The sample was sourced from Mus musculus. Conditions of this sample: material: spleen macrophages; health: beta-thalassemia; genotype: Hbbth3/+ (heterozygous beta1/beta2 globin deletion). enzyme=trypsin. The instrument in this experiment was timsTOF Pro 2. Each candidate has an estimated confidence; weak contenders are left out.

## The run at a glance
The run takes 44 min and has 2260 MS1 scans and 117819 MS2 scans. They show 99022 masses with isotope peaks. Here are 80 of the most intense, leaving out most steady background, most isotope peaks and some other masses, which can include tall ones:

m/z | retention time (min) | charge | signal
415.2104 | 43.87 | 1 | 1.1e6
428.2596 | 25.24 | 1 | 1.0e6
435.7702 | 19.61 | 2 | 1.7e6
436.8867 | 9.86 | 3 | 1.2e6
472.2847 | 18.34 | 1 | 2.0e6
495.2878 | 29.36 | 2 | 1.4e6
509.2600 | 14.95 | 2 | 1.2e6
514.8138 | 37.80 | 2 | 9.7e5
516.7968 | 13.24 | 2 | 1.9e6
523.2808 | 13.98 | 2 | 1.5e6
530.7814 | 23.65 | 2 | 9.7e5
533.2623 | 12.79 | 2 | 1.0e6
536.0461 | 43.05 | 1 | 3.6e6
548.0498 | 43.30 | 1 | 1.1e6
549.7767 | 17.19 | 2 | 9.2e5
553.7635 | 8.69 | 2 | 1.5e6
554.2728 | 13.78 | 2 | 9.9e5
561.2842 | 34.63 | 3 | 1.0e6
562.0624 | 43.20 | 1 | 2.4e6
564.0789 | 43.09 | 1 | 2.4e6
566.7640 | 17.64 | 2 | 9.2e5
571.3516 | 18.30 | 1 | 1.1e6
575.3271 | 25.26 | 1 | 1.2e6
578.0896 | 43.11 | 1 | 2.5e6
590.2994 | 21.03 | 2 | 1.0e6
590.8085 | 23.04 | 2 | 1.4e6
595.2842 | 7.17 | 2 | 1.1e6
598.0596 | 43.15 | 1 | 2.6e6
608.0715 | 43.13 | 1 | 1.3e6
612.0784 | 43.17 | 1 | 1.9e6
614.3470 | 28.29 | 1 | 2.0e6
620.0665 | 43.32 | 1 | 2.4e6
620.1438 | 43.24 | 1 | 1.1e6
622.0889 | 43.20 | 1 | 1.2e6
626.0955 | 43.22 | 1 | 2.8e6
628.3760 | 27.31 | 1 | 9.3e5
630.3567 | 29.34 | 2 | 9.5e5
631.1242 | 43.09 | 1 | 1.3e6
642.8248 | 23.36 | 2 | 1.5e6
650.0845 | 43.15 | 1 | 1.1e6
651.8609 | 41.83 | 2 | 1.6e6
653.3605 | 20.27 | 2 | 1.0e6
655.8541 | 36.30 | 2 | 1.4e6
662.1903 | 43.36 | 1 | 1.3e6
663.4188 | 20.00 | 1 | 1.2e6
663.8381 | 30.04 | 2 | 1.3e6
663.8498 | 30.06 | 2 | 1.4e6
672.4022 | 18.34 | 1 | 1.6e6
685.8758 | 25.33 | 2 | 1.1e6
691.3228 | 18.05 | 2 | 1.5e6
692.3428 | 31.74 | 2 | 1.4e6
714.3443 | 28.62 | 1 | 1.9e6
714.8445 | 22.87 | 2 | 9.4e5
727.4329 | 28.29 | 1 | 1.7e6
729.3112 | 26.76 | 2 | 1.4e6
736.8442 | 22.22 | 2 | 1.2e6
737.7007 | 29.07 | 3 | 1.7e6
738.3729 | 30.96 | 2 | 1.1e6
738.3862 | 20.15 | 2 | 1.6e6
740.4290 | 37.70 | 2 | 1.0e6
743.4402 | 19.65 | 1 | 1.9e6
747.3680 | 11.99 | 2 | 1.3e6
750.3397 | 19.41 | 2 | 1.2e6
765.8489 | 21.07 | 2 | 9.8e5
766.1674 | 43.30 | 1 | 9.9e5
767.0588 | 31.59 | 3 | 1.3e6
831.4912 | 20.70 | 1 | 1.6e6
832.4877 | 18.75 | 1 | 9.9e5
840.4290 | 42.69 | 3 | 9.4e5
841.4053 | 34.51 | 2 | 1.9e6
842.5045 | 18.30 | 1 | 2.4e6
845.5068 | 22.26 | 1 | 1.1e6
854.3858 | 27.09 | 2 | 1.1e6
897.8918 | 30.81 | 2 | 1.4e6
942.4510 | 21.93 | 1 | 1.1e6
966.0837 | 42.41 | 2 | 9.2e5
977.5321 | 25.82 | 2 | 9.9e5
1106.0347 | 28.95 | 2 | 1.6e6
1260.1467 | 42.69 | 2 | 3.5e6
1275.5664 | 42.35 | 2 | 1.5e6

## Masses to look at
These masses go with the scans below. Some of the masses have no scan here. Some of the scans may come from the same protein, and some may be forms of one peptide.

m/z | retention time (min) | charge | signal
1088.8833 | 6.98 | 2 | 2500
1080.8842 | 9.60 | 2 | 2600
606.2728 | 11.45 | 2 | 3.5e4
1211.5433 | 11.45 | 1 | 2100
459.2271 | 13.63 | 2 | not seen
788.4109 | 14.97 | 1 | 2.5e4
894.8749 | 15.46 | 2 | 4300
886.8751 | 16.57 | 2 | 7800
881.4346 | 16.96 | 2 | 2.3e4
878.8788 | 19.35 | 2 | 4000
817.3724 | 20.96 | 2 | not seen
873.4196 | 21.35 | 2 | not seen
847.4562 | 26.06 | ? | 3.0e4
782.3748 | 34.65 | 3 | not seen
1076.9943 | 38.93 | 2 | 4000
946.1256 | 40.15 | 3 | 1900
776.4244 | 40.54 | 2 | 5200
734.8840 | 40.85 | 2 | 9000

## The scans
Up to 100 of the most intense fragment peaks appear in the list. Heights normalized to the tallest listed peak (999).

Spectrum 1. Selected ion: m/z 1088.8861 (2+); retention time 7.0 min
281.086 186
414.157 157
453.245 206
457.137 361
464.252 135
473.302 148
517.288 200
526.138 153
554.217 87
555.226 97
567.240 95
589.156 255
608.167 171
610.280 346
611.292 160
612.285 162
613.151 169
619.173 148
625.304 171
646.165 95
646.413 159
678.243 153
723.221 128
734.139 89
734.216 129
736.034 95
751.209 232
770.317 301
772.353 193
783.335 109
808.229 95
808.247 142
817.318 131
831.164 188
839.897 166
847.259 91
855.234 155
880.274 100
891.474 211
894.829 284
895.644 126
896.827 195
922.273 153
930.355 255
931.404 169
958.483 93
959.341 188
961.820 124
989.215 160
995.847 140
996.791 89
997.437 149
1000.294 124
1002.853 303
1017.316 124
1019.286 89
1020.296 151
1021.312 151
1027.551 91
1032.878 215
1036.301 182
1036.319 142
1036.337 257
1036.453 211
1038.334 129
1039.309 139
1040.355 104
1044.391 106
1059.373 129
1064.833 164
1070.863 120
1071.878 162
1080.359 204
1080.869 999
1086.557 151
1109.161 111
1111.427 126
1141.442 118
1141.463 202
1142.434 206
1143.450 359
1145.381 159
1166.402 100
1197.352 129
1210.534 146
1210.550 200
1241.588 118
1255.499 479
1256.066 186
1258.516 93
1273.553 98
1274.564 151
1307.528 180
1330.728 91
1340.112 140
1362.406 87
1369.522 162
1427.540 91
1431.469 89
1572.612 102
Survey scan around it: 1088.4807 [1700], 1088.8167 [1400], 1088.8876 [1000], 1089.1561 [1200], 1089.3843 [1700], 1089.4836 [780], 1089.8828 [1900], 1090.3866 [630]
Best candidate: DGGC[Carbamidomethyl]C[Carbamidomethyl]GGSGNNPNC[Carbamidomethyl]C[Carbamidomethyl]M[Oxidation]SQTK, 90%
Source protein: Xanthine dehydrogenase/oxidase (Xdh, Q00519)
Fragment assignments: b(6)-H2O+ = 589.156, y(5)+ = 610.280, b(7)-H2O+ = 646.165, a(8)+ = 723.221, b(8)+ = 751.209, y(6)+ = 770.317, b(9)+ = 808.229, b(10)+ = 922.273, y(7)+ = 930.355, y(18)++ = 1002.853, b(11)-NH3+ = 1019.286, b(11)+ = 1036.319, y(8)+ = 1044.391, p-NH3++ = 1080.359, y(9)+ = 1141.442, y(10)+ = 1255.499, y(11)+ = 1369.522

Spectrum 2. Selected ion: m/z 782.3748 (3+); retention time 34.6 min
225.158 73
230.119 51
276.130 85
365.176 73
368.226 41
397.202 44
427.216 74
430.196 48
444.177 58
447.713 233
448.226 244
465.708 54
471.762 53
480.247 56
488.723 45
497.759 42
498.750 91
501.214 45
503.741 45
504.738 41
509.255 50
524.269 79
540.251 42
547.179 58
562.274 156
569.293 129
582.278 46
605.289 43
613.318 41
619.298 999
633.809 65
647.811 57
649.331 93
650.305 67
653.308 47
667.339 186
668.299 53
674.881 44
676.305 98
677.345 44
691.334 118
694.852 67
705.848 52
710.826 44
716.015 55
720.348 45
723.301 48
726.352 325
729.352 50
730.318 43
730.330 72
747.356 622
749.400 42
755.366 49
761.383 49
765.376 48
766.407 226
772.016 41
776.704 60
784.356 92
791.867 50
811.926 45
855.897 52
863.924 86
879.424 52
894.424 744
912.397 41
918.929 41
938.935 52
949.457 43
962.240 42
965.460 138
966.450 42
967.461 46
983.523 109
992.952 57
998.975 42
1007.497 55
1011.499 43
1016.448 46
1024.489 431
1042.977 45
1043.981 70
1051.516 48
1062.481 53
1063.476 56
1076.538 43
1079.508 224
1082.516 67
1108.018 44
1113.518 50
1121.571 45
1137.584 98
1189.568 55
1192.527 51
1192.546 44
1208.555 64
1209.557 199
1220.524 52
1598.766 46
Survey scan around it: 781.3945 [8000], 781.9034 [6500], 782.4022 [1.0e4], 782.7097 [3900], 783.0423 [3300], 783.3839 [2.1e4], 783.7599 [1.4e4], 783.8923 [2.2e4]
Best candidate: NKPEPTVEEIENAFQGNLC[Carbamidomethyl]R, 99%
Source protein: Xanthine dehydrogenase/oxidase (Xdh, Q00519)
Fragment assignments: int(EPTV) = 427.216, y(7)++ = 447.713, y(3)+ = 448.226, int(EEIE) = 501.214, b(9)-H2O++ = 503.741, int(PEPTV) = 524.269, y(9)++ = 540.251, y(4)+ = 562.274, b(10)++ = 569.293, y(5)+ = 619.298, b(11)++ = 633.809, b(6)-H2O+ = 649.331, b(6)-NH3+ = 650.305, int(PEPTVE) = 653.308, b(6)+ = 667.339, b(13)++ = 726.352, y(6)-NH3+ = 730.330, y(6)+ = 747.356, b(7)+ = 766.407, p-NH3+++ = 776.704, b(15)++ = 863.924, y(7)+ = 894.424, y(16)++ = 938.935, b(17)++ = 949.457, y(8)+ = 965.460, b(9)+ = 1024.489, y(18)-H2O++ = 1042.977, y(9)-NH3+ = 1062.481, y(9)-NH3+ M+1 = 1063.476, y(9)+ = 1079.508, b(10)+ = 1137.584, y(10)+ = 1208.555, b(14)+ = 1598.766

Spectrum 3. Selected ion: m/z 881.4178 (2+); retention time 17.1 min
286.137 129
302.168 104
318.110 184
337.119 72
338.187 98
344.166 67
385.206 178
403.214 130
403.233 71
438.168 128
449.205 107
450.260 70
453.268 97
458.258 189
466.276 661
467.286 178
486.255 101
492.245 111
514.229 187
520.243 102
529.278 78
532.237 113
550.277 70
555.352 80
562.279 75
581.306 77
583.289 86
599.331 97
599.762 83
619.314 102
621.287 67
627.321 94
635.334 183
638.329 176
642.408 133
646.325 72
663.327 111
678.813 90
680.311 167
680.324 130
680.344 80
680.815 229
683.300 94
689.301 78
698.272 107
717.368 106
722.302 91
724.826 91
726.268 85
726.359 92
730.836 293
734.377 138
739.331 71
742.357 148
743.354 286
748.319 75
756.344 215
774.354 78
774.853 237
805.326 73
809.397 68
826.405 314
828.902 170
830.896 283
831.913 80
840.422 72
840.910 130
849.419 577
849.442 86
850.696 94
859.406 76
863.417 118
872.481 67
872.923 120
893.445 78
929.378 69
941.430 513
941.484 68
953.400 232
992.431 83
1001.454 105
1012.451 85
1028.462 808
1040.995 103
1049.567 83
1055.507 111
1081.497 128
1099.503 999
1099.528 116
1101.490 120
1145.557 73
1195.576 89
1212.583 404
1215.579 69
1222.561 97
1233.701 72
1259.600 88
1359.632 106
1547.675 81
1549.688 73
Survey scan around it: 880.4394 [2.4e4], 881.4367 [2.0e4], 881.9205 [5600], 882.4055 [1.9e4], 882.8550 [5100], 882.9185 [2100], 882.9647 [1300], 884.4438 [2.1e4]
Best candidate: TLSTM[Oxidation]IASDTSGDYRK, 99%
Source protein: Annexin A7 (Anxa7, Q07076)
Fragment assignments: b(3)+ = 302.168, b(4)-H2O+ = 385.206, b(4)+ = 403.214, int(LSTM[Oxidation]) = 449.205, y(3)+ = 466.276, b(5)-CH4SO+ = 486.255, b(5)-H2O+ = 532.237, y(4)+ = 581.306, y(5)-NH3+ = 621.287, y(5)+ = 638.329, b(6)+ = 663.327, y(12)++ = 680.311, y(12)++ M+1 = 680.815, y(13)++ = 730.836, b(7)+ = 734.377, y(14)-CH4SO++ = 742.357, y(14)++ = 774.354, y(7)+ = 826.405, y(15)++ = 830.896, p-CH4SO++ = 849.419, y(8)+ = 941.430, y(9)+ = 1028.462, y(10)-H2O+ = 1081.497, y(10)+ = 1099.503, y(11)-NH3+ = 1195.576, y(11)+ = 1212.583, y(12)+ = 1359.632, y(14)+ = 1547.675

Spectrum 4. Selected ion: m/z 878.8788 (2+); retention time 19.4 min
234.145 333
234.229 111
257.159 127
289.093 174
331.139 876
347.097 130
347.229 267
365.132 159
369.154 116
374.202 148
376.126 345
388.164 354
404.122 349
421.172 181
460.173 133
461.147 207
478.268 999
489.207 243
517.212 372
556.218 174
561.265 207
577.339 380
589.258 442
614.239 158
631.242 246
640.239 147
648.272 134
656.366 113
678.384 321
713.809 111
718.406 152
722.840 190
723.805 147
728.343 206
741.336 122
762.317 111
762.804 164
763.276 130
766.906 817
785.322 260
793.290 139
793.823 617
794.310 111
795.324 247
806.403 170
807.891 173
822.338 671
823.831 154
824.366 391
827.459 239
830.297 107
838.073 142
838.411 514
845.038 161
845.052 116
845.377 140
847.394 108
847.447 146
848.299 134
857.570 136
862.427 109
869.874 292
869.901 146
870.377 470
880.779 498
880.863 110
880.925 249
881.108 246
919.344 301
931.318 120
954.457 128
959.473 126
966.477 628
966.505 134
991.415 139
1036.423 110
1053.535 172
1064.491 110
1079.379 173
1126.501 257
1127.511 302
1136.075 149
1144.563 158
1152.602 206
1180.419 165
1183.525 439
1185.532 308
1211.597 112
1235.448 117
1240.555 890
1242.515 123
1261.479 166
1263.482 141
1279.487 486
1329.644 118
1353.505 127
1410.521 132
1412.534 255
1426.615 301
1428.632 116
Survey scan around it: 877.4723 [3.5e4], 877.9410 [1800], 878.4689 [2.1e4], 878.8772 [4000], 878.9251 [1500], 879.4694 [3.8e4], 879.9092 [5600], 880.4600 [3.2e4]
Best candidate: LGC[Carbamidomethyl]GEGGC[Carbamidomethyl]GAC[Carbamidomethyl]TVMISK, 99%
Source protein: Xanthine dehydrogenase/oxidase (Xdh, Q00519)
Fragment assignments: y(2)+ = 234.145, b(3)+ = 331.139, y(3)+ = 347.229, b(4)+ = 388.164, int(GC[Carbamidomethyl]GE) = 404.122, y(4)+ = 478.268, b(5)+ = 517.212, b(6)-H2O+ = 556.218, y(5)+ = 577.339, b(7)+ = 631.242, y(6)+ = 678.384, y(14)++ = 713.809, y(15)-NH3++ = 785.322, y(15)++ = 793.823, y(16)++ = 822.338, b(9)-H2O+ = 830.297, y(7)+ = 838.411, b(9)+ = 848.299, p-H2O++ = 869.874, p-NH3++ = 870.377, b(10)+ = 919.344, y(9)+ = 966.477, b(11)+ = 1079.379, y(10)+ = 1126.501, y(10)+ M+1 = 1127.511, b(12)+ = 1180.419, y(11)+ = 1183.525, y(12)+ = 1240.555, b(13)-H2O+ = 1261.479, b(13)+ = 1279.487, b(14)+ = 1410.521, y(14)+ = 1426.615

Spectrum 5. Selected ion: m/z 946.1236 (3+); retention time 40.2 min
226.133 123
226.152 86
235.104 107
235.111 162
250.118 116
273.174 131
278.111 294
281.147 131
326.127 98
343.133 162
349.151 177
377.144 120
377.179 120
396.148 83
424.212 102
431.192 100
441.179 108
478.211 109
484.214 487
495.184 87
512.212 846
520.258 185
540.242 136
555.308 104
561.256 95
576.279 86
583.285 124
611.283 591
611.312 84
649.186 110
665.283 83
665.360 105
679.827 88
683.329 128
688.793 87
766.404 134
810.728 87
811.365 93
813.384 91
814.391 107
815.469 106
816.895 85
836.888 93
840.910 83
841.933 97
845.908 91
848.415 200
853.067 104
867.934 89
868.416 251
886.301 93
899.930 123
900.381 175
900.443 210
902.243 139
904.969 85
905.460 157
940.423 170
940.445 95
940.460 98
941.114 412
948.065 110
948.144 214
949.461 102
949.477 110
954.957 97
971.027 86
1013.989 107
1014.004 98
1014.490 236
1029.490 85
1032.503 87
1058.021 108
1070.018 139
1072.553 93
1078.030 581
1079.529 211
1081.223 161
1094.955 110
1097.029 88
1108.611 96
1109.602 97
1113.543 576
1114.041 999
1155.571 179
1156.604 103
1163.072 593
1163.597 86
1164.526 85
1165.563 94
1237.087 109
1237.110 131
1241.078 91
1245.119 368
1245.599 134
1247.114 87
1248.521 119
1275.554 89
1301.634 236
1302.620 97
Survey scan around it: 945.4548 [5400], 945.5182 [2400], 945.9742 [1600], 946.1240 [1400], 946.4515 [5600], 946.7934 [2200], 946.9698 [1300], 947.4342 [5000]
Best candidate: AYNYVAQEVDGYHAFQTLTQIYNK, 99%
Source protein: UDP-glucose:glycoprotein glucosyltransferase 1 (Uggt1, Q6P5E4)
Fragment assignments: b(2)+ = 235.111, b(3)+ = 349.151, y(3)+ = 424.212, int(YNY) = 441.179, b(4)-NH3+ = 495.184, b(4)+ = 512.212, int(YNYV) = 540.242, a(5)+ = 583.285, b(5)+ = 611.283, b(6)-NH3+ = 665.283, y(5)+ = 665.360, y(6)+ = 766.404, y(15)++ = 899.930, p-NH3+++ = 940.445, y(16)-H2O++ = 940.460, y(16)++ = 949.477, y(17)++ = 1014.004, y(18)++ = 1078.030, y(9)+ = 1108.611, y(19)++ = 1113.543, y(19)++ M+1 = 1114.041, y(20)++ = 1163.072, y(22)++ = 1301.634

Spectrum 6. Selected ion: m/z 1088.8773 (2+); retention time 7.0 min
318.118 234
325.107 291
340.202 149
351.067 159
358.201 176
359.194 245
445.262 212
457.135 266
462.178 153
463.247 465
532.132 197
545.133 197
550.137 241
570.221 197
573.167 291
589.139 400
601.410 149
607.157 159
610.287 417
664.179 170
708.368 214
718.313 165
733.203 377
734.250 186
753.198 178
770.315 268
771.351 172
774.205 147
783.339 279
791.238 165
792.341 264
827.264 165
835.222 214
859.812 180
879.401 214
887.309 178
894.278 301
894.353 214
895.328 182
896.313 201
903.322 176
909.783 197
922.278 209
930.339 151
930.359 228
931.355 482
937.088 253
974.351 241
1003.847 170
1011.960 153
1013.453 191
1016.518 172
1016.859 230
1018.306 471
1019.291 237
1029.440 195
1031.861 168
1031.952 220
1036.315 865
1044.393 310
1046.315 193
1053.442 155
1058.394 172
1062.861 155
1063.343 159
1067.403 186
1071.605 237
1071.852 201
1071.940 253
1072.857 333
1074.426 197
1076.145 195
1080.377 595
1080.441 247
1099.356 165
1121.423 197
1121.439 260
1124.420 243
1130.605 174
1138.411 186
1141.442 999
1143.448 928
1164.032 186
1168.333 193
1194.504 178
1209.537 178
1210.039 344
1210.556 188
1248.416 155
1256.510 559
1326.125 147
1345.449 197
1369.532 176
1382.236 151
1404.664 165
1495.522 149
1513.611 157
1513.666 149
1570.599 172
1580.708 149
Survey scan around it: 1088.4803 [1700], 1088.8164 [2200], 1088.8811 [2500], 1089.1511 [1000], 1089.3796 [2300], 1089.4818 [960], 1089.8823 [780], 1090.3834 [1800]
The same precursor as scan 1 and at about the same time. Shared peaks include that scan's b(10)+, b(11)+, y(5)+, y(6)+, y(7)+, y(8)+, y(9)+ and y(11)+.
Best candidate: DGGC[Carbamidomethyl]C[Carbamidomethyl]GGSGNNPNC[Carbamidomethyl]C[Carbamidomethyl]M[Oxidation]SQTK, 99%
Source protein: Xanthine dehydrogenase/oxidase (Xdh, Q00519)
Fragment assignments: y(3)-NH3+ = 359.194, y(4)+ = 463.247, b(5)-H2O+ = 532.132, b(5)+ = 550.137, b(6)-H2O+ = 589.139, b(6)+ = 607.157, y(5)+ = 610.287, b(7)+ = 664.179, b(8)-H2O+ = 733.203, y(6)+ = 770.315, a(10)+ = 894.278, b(10)+ = 922.278, y(7)+ = 930.339, y(17)++ = 974.351, b(11)-H2O+ = 1018.306, b(11)-NH3+ = 1019.291, b(11)+ = 1036.315, y(8)+ = 1044.393, p-NH3++ = 1080.377, y(9)-NH3+ = 1124.420, y(9)+ = 1141.442, y(11)+ = 1369.532, y(14)+ = 1570.599

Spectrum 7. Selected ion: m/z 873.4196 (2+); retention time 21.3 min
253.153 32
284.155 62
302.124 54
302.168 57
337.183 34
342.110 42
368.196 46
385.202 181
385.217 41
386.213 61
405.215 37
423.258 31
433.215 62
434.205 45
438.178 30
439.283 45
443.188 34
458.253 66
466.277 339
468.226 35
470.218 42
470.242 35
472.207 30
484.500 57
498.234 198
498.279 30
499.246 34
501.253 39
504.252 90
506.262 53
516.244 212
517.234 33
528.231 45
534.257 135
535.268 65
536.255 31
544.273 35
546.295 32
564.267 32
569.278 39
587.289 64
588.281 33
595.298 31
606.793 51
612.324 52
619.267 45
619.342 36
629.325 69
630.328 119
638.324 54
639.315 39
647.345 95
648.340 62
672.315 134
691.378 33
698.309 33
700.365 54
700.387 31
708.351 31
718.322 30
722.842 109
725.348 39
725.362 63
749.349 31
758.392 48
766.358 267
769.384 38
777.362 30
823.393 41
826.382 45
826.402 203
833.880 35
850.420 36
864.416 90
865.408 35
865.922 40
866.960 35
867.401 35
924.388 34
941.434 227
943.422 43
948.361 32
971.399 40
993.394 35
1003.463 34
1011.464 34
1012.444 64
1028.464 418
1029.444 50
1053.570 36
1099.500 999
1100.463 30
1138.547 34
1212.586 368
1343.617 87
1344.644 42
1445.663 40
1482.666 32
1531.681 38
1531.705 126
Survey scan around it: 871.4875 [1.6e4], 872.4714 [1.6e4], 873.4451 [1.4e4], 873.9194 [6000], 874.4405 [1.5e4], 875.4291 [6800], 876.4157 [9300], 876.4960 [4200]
Compared with scan 3, this peptide measures about 16.00 Da lighter. Shared peaks include scan 3's b(3)+, y(3)+, y(5)+, y(7)+, y(8)+, y(9)+, y(10)+ and y(11)+. Shifted by that mass, divided by the ion's charge: that scan's b(6)+ to 647.345, y(12)+ to 1343.617, y(12)++ to 672.315, y(13)++ to 722.842, y(14)+ to 1531.705.
Best candidate: TLSTMIASDTSGDYRK, 99%
Source protein: Annexin A7 (Anxa7, Q07076)
Fragment assignments: b(3)-H2O+ = 284.155, b(3)+ = 302.168, b(4)-H2O+ = 385.202, y(3)+ = 466.277, a(5)+ = 506.262, b(5)-H2O+ = 516.244, b(5)+ = 534.257, y(11)++ = 606.793, b(6)-H2O+ = 629.325, y(5)+ = 638.324, b(6)+ = 647.345, y(12)++ = 672.315, b(7)-H2O+ = 700.365, y(13)++ = 722.842, y(6)+ = 725.362, y(14)++ = 766.358, y(7)+ = 826.402, p-H2O++ = 864.416, y(8)+ = 941.434, b(10)-H2O+ = 1003.463, y(9)+ = 1028.464, y(10)+ = 1099.500, y(11)+ = 1212.586, y(12)+ = 1343.617, y(14)+ = 1531.705

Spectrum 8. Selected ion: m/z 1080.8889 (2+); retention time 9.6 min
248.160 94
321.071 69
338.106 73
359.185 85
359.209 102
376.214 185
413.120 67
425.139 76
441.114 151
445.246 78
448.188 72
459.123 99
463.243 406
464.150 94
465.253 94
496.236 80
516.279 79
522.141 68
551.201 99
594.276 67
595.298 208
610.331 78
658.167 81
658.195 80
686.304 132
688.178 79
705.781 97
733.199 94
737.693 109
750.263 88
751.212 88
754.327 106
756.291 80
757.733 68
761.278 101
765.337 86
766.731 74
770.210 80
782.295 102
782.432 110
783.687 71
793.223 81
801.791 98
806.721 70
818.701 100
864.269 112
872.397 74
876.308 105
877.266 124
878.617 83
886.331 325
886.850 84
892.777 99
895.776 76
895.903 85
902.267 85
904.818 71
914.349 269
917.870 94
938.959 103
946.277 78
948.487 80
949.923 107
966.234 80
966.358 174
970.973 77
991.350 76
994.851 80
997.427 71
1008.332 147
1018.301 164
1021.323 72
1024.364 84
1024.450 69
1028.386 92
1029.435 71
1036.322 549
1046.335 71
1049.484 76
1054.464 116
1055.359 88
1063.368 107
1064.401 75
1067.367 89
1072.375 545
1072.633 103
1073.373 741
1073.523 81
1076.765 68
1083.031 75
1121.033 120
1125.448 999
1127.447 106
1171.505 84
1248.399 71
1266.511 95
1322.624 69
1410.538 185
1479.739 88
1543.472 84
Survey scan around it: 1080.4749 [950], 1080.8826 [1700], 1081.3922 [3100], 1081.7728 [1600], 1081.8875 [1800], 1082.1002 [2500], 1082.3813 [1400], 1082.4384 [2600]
Relative to scan 6, the neutral mass is about 15.98 Da lighter. Shared peaks include scan 6's b(11)+ and y(4)+. Moved by the same mass, divided by the ion's charge: scan 6's y(6)+ to 754.327, y(7)+ to 914.349, y(9)+ to 1125.448, y(17)++ to 966.358.
Best candidate: DGGC[Carbamidomethyl]C[Carbamidomethyl]GGSGNNPNC[Carbamidomethyl]C[Carbamidomethyl]MSQTK, 99%
Source protein: Xanthine dehydrogenase/oxidase (Xdh, Q00519)
Fragment assignments: y(2)+ = 248.160, y(3)+ = 376.214, y(4)-H2O+ = 445.246, int(MSQT) = 448.188, y(4)+ = 463.243, y(12)++ = 705.781, b(8)-H2O+ = 733.199, b(8)+ = 751.212, y(6)+ = 754.327, y(16)++ = 886.331, y(7)+ = 914.349, y(17)++ = 966.358, y(18)++ = 994.851, b(11)-H2O+ = 1018.301, y(8)+ = 1028.386, b(11)+ = 1036.322, p-NH3++ = 1072.375, y(9)+ = 1125.448, y(12)+ = 1410.538

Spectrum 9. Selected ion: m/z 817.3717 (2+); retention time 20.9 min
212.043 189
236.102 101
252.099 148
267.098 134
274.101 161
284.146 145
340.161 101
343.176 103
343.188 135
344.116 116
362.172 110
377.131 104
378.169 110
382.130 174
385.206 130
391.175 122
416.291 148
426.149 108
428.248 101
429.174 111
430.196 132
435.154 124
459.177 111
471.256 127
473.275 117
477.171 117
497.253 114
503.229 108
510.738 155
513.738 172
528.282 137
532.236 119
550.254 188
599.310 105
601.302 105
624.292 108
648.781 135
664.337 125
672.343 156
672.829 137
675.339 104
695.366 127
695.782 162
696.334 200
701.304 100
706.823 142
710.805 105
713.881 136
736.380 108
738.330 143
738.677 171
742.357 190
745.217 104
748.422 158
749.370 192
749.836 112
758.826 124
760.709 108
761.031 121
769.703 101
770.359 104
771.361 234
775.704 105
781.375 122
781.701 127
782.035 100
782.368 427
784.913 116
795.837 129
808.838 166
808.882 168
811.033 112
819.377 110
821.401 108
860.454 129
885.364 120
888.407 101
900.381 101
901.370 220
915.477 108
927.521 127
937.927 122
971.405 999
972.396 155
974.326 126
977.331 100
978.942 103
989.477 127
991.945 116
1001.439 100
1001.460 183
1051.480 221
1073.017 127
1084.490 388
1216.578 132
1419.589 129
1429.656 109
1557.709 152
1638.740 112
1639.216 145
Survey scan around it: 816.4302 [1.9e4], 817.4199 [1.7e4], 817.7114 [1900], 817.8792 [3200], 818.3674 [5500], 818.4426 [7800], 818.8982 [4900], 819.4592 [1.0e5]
Relative to scan 3, this peptide measures about 128.09 Da lighter. Shifted by that mass: that scan's y(9)+ to 900.381 (y(8)+ here), y(10)+ to 971.405 (y(9)+ here), y(11)+ to 1084.490 (y(10)+ here), y(14)+ to 1419.589 (y(13)+ here).
Best candidate: TLSTM[Oxidation]IASDTSGDYR, 90%
Source protein: Annexin A7 (Anxa7, Q07076)
Fragment assignments: b(4)-H2O+ = 385.206, b(5)-H2O+ = 532.236, b(5)+ = 550.254, y(13)-H2O++ = 701.304, b(8)+ = 821.401, y(8)+ = 900.381, y(9)+ = 971.405, y(10)+ = 1084.490, y(13)+ = 1419.589

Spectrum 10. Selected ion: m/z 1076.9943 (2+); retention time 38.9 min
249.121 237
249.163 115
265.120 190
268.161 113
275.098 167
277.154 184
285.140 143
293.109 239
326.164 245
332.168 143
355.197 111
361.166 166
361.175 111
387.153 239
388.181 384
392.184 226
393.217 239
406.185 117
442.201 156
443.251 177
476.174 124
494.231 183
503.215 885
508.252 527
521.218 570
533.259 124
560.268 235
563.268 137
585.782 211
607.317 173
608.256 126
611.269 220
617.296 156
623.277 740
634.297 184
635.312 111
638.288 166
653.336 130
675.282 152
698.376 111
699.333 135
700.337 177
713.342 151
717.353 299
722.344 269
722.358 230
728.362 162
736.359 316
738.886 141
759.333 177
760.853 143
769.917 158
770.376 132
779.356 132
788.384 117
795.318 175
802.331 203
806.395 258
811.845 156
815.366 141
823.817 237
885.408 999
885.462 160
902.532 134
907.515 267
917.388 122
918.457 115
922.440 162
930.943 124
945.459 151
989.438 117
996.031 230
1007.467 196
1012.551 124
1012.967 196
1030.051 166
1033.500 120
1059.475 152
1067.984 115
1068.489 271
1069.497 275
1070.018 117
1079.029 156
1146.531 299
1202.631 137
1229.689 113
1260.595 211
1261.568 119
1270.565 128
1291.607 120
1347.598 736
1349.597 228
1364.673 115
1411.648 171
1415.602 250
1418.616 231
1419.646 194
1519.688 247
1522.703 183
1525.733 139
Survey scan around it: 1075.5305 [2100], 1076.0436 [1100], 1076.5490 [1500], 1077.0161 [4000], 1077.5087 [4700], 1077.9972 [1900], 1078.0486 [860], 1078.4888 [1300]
Best candidate: EYLDLTASNNFYVDDFAR, 99%
Source protein: UDP-glucose:glycoprotein glucosyltransferase 1 (Uggt1, Q6P5E4)
Fragment assignments: a(2)+ = 265.120, b(2)-H2O+ = 275.098, int(YL) = 277.154, b(2)+ = 293.109, b(3)-H2O+ = 388.181, int(YLD) = 392.184, y(3)+ = 393.217, int(LDLT) = 443.251, b(4)-H2O+ = 503.215, y(4)+ = 508.252, b(4)+ = 521.218, y(5)+ = 623.277, b(5)+ = 634.297, b(6)-H2O+ = 717.353, y(6)+ = 722.344, b(7)-H2O+ = 788.384, b(7)+ = 806.395, y(7)+ = 885.408, y(16)-NH3++ = 922.440, y(16)++ = 930.943, b(9)-H2O+ = 989.438, b(9)+ = 1007.467, p-H2O++ = 1067.984, p-NH3++ = 1068.489, y(9)+ = 1146.531, y(11)+ = 1347.598, y(12)+ = 1418.616, y(13)+ = 1519.688

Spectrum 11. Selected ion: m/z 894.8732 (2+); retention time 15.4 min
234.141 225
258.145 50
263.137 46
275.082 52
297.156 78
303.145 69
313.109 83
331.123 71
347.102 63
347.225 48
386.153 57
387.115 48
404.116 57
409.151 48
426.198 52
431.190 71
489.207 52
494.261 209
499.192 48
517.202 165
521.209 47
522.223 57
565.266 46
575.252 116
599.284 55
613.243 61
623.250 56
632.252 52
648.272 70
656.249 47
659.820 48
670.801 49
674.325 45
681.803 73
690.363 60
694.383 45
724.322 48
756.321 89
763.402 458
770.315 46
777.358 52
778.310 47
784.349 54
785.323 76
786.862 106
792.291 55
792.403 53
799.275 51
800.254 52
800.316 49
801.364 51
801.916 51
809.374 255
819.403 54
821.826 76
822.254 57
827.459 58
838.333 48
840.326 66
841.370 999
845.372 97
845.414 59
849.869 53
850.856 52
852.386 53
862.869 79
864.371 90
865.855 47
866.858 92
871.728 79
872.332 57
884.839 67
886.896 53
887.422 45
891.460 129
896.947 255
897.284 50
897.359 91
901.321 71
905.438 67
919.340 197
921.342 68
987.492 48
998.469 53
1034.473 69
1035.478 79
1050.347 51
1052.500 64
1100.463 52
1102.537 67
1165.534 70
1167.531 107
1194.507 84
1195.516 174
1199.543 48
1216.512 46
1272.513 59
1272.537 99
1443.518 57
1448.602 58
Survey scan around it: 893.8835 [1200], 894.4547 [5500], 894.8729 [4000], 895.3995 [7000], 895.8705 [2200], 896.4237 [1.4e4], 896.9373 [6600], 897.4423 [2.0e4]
Best candidate: LGC[Carbamidomethyl]GEGGC[Carbamidomethyl]GAC[Carbamidomethyl]TVM[Dioxidation]ISK, 40%
Source protein: Xanthine dehydrogenase/oxidase (Xdh, Q00519), if the peptide is right
Fragment assignments: y(2)+ = 234.141, a(3)+ = 303.145, y(3)+ = 347.225, b(5)-H2O+ = 499.192, b(5)+ = 517.202, b(7)-H2O+ = 613.243, y(16)++ = 838.333, y(7)-H2O+ = 852.386, b(10)-H2O+ = 901.321, b(10)+ = 919.340, y(9)+ = 998.469, y(12)+ = 1272.537

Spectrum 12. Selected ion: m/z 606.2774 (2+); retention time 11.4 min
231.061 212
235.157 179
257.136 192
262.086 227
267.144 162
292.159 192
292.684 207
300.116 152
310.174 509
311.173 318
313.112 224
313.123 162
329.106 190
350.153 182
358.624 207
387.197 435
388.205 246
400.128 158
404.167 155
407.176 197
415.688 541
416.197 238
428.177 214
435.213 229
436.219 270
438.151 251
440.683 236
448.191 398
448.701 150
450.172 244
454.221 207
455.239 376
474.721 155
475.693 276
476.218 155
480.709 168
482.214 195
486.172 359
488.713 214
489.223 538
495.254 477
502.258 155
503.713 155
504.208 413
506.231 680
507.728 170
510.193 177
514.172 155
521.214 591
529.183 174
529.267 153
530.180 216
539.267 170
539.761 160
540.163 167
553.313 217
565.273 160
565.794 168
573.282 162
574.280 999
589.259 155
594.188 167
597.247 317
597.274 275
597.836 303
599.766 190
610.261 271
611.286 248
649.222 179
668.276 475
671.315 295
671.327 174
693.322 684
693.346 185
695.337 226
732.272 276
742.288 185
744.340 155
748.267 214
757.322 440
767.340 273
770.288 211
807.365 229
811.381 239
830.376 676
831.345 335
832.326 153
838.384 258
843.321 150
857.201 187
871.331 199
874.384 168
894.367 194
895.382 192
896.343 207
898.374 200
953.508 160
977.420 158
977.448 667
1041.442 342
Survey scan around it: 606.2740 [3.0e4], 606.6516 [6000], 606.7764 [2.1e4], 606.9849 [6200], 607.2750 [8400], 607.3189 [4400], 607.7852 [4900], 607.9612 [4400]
Best candidate: AVFHM[Oxidation]DNAYK, 90%
Source protein: Xanthine dehydrogenase/oxidase (Xdh, Q00519)
Fragment assignments: y(2)+ = 310.174, b(6)-H2O++ = 350.153, b(4)+ = 455.239, y(4)+ = 495.254, p-CH4SO++ = 574.280, p-H2O++ = 597.274, y(6)-CH4SO+ = 693.322, y(6)+ = 757.322, b(7)-CH4SO+ = 767.340, y(7)-CH4SO+ = 830.376, b(7)+ = 831.345, b(8)-CH4SO+ = 838.384, y(7)+ = 894.367, y(8)-CH4SO+ = 977.448, y(8)+ = 1041.442

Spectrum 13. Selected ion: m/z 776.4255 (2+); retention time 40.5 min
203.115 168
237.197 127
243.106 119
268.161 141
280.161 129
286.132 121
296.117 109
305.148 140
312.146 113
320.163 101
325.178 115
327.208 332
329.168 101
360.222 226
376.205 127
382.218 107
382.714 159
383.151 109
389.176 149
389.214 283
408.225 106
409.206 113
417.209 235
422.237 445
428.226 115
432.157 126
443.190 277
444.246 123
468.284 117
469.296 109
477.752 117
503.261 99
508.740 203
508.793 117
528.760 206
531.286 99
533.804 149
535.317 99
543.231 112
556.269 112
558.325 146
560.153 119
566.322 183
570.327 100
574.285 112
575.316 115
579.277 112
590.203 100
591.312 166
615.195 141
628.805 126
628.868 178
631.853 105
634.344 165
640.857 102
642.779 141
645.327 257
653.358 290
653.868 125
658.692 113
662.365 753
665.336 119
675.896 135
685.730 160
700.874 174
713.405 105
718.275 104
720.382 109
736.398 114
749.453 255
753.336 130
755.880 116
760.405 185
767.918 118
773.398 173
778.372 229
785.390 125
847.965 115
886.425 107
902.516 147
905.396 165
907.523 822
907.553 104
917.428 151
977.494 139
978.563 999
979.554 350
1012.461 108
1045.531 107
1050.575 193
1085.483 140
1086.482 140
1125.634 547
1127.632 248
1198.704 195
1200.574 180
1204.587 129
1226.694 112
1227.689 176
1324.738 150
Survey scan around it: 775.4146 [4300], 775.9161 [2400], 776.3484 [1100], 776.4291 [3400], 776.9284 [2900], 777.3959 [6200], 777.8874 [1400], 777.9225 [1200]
Best candidate: LDPTFASATLLFQK, 99%
Source protein: Xanthine dehydrogenase/oxidase (Xdh, Q00519)
Fragment assignments: int(LFQ) = 389.214, b(4)-H2O+ = 409.206, int(PTFA) = 417.209, y(3)+ = 422.237, y(4)+ = 535.317, b(5)-H2O+ = 556.269, b(5)+ = 574.285, b(6)+ = 645.327, y(12)-H2O++ = 653.358, y(12)-NH3++ = 653.868, y(12)++ = 662.365, y(6)+ = 749.453, p-NH3++ = 767.918, b(8)-H2O+ = 785.390, b(9)-H2O+ = 886.425, y(8)+ = 907.523, y(9)+ = 978.563, y(10)+ = 1125.634, y(11)+ = 1226.694

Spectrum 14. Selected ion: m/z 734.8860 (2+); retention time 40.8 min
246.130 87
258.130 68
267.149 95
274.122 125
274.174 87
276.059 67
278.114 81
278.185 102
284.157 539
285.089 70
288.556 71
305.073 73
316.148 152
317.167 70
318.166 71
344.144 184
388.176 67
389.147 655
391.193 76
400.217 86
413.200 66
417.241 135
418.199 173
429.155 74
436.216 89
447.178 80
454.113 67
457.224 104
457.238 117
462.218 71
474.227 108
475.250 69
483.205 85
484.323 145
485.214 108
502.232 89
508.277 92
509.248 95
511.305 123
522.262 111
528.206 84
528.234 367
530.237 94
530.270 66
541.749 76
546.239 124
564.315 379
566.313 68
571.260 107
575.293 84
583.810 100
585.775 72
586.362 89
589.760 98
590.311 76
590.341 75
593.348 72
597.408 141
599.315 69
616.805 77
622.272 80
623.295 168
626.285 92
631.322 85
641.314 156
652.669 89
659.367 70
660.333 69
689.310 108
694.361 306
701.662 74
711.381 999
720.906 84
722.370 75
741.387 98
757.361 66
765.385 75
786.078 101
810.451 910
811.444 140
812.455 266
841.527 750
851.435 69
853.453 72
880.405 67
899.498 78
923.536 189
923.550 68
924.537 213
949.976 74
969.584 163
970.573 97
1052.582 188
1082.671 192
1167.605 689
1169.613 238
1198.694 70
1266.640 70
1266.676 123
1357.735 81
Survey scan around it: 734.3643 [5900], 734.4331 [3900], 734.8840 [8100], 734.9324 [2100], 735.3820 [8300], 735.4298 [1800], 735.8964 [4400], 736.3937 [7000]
Best candidate: TTVDELVFFVNGK, 99%
Source protein: Xanthine dehydrogenase/oxidase (Xdh, Q00519)
Fragment assignments: a(3)+ = 274.174, b(3)-H2O+ = 284.157, int(TVD) = 316.148, int(VDE) = 344.144, y(4)-NH3+ = 400.217, y(4)+ = 417.241, b(5)-H2O+ = 528.234, b(5)+ = 546.239, y(5)+ = 564.315, b(6)-H2O+ = 641.314, y(6)-NH3+ = 694.361, y(6)+ = 711.381, y(7)+ = 810.451, y(8)+ = 923.536, y(8)+ M+1 = 924.537, y(9)+ = 1052.582, y(10)+ = 1167.605, y(11)+ = 1266.676

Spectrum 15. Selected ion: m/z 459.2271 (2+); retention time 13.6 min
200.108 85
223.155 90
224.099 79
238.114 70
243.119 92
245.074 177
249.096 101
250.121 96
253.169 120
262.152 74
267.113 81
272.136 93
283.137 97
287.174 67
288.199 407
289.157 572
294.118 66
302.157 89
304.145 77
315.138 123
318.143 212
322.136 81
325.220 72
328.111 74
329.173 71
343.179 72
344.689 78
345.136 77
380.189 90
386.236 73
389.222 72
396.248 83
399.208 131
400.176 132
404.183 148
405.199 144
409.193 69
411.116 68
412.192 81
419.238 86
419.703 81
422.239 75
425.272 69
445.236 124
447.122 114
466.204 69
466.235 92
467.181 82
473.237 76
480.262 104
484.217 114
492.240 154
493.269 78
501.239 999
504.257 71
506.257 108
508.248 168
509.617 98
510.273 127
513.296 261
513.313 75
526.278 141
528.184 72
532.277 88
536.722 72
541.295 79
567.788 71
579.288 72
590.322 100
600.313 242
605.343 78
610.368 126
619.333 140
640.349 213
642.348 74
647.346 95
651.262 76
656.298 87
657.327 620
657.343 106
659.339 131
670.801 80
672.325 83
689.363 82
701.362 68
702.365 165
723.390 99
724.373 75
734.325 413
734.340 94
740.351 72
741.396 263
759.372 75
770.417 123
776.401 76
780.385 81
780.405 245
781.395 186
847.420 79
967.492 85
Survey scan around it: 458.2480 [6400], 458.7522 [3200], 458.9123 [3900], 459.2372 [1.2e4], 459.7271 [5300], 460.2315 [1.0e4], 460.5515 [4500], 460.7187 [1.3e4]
Best candidate: M[Oxidation]LGVPDNR, 99%
Source protein: Xanthine dehydrogenase/oxidase (Xdh, Q00519)
Fragment assignments: b(2)-H2O+ = 243.119, y(2)-NH3+ = 272.136, y(2)+ = 289.157, b(3)+ = 318.143, y(6)++ = 329.173, b(4)-H2O+ = 399.208, y(3)+ = 404.183, y(4)-NH3+ = 484.217, y(4)+ = 501.239, y(5)+ = 600.313, y(6)+ = 657.327, y(7)+ = 770.417

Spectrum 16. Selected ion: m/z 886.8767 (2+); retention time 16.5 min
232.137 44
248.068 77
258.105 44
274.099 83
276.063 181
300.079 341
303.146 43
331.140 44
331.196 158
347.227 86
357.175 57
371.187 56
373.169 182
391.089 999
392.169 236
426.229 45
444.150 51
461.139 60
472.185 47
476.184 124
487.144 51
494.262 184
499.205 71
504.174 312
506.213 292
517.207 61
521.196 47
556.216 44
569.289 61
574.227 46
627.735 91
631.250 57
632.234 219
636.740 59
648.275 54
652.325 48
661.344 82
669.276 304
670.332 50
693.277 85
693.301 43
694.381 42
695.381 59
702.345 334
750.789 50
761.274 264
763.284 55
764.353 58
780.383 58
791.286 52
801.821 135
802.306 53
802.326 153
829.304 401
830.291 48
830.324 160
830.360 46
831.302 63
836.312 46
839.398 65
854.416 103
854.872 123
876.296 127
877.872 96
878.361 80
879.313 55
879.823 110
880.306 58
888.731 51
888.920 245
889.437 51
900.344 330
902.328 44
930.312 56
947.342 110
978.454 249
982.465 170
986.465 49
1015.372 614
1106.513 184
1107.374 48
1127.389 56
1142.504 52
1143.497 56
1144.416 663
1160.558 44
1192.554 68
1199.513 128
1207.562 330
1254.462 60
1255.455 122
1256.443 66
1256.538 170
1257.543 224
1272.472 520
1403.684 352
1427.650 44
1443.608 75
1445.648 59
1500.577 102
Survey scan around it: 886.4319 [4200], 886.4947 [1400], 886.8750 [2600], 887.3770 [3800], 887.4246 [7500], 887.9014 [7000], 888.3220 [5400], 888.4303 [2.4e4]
Relative to scan 4, this peptide measures about 16.00 Da heavier. The peaks in common include that scan's b(3)+, b(5)+, b(7)+ and y(3)+. Moved by the same mass: that scan's y(4)+ to 494.262, y(6)+ to 694.381, y(7)+ to 854.416, y(9)+ to 982.465, y(10)+ to 1142.504.
Best candidate: LGC[Carbamidomethyl]GEGGC[Carbamidomethyl]GAC[Carbamidomethyl]TVM[Oxidation]ISK, 90%
Source protein: Xanthine dehydrogenase/oxidase (Xdh, Q00519)
Fragment assignments: a(3)+ = 303.146, b(3)+ = 331.140, y(3)+ = 347.227, y(4)+ = 494.262, b(5)-H2O+ = 499.205, b(5)+ = 517.207, b(6)-H2O+ = 556.216, b(6)+ = 574.227, b(7)+ = 631.250, y(13)++ = 693.301, y(6)+ = 694.381, a(8)+ = 763.284, b(8)+ = 791.286, y(15)++ = 801.821, y(15)++ M+1 = 802.326, b(9)-H2O+ = 830.291, y(16)++ = 830.324, y(7)+ = 854.416, p-CH4SO++ = 854.872, p-H2O++ = 877.872, p-NH3++ = 878.361, y(9)+ = 982.465, y(10)+ = 1142.504, y(11)+ = 1199.513, y(12)+ = 1256.538, y(12)+ M+1 = 1257.543

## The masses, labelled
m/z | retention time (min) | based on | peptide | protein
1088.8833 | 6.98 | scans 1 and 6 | DGGC[Carbamidomethyl]C[Carbamidomethyl]GGSGNNPNC[Carbamidomethyl]C[Carbamidomethyl]M[Oxidation]SQTK | Xdh
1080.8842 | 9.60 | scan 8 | DGGC[Carbamidomethyl]C[Carbamidomethyl]GGSGNNPNC[Carbamidomethyl]C[Carbamidomethyl]MSQTK | Xdh
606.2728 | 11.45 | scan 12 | AVFHM[Oxidation]DNAYK | Xdh
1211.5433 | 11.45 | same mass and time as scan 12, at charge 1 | AVFHM[Oxidation]DNAYK | Xdh
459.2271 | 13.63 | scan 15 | M[Oxidation]LGVPDNR | Xdh
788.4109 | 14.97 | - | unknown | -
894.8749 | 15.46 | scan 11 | LGC[Carbamidomethyl]GEGGC[Carbamidomethyl]GAC[Carbamidomethyl]TVM[Dioxidation]ISK (only a guess) | Xdh, if the peptide is right
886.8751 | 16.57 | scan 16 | LGC[Carbamidomethyl]GEGGC[Carbamidomethyl]GAC[Carbamidomethyl]TVM[Oxidation]ISK | Xdh
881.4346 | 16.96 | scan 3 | TLSTM[Oxidation]IASDTSGDYRK | Anxa7
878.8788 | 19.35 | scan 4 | LGC[Carbamidomethyl]GEGGC[Carbamidomethyl]GAC[Carbamidomethyl]TVMISK | Xdh
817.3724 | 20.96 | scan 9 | TLSTM[Oxidation]IASDTSGDYR | Anxa7
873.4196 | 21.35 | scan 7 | TLSTMIASDTSGDYRK | Anxa7
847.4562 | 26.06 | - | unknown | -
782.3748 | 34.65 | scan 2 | NKPEPTVEEIENAFQGNLC[Carbamidomethyl]R | Xdh
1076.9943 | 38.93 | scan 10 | EYLDLTASNNFYVDDFAR | Uggt1
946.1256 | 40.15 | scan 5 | AYNYVAQEVDGYHAFQTLTQIYNK | Uggt1
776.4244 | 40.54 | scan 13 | LDPTFASATLLFQK | Xdh
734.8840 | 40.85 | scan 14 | TTVDELVFFVNGK | Xdh

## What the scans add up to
- Scans 1, 2, 4, 6, 8, 12, 13, 14, 15 and 16: 7 peptides of Xanthine dehydrogenase/oxidase (Xdh, Q00519). These scans cover residues 4-16, 44-60, 132-151, 168-187, 541-554, 782-789 and 884-893 of its 1335 residues. Scan 11 may belong here too.
- Scans 3, 7 and 9: 2 peptides of Annexin A7 (Anxa7, Q07076). These scans cover residues 440-455 of its 463 residues.
- Scans 5 and 10: 2 peptides of UDP-glucose:glycoprotein glucosyltransferase 1 (Uggt1, Q6P5E4). These scans cover residues 554-577 and 705-722 of its 1551 residues.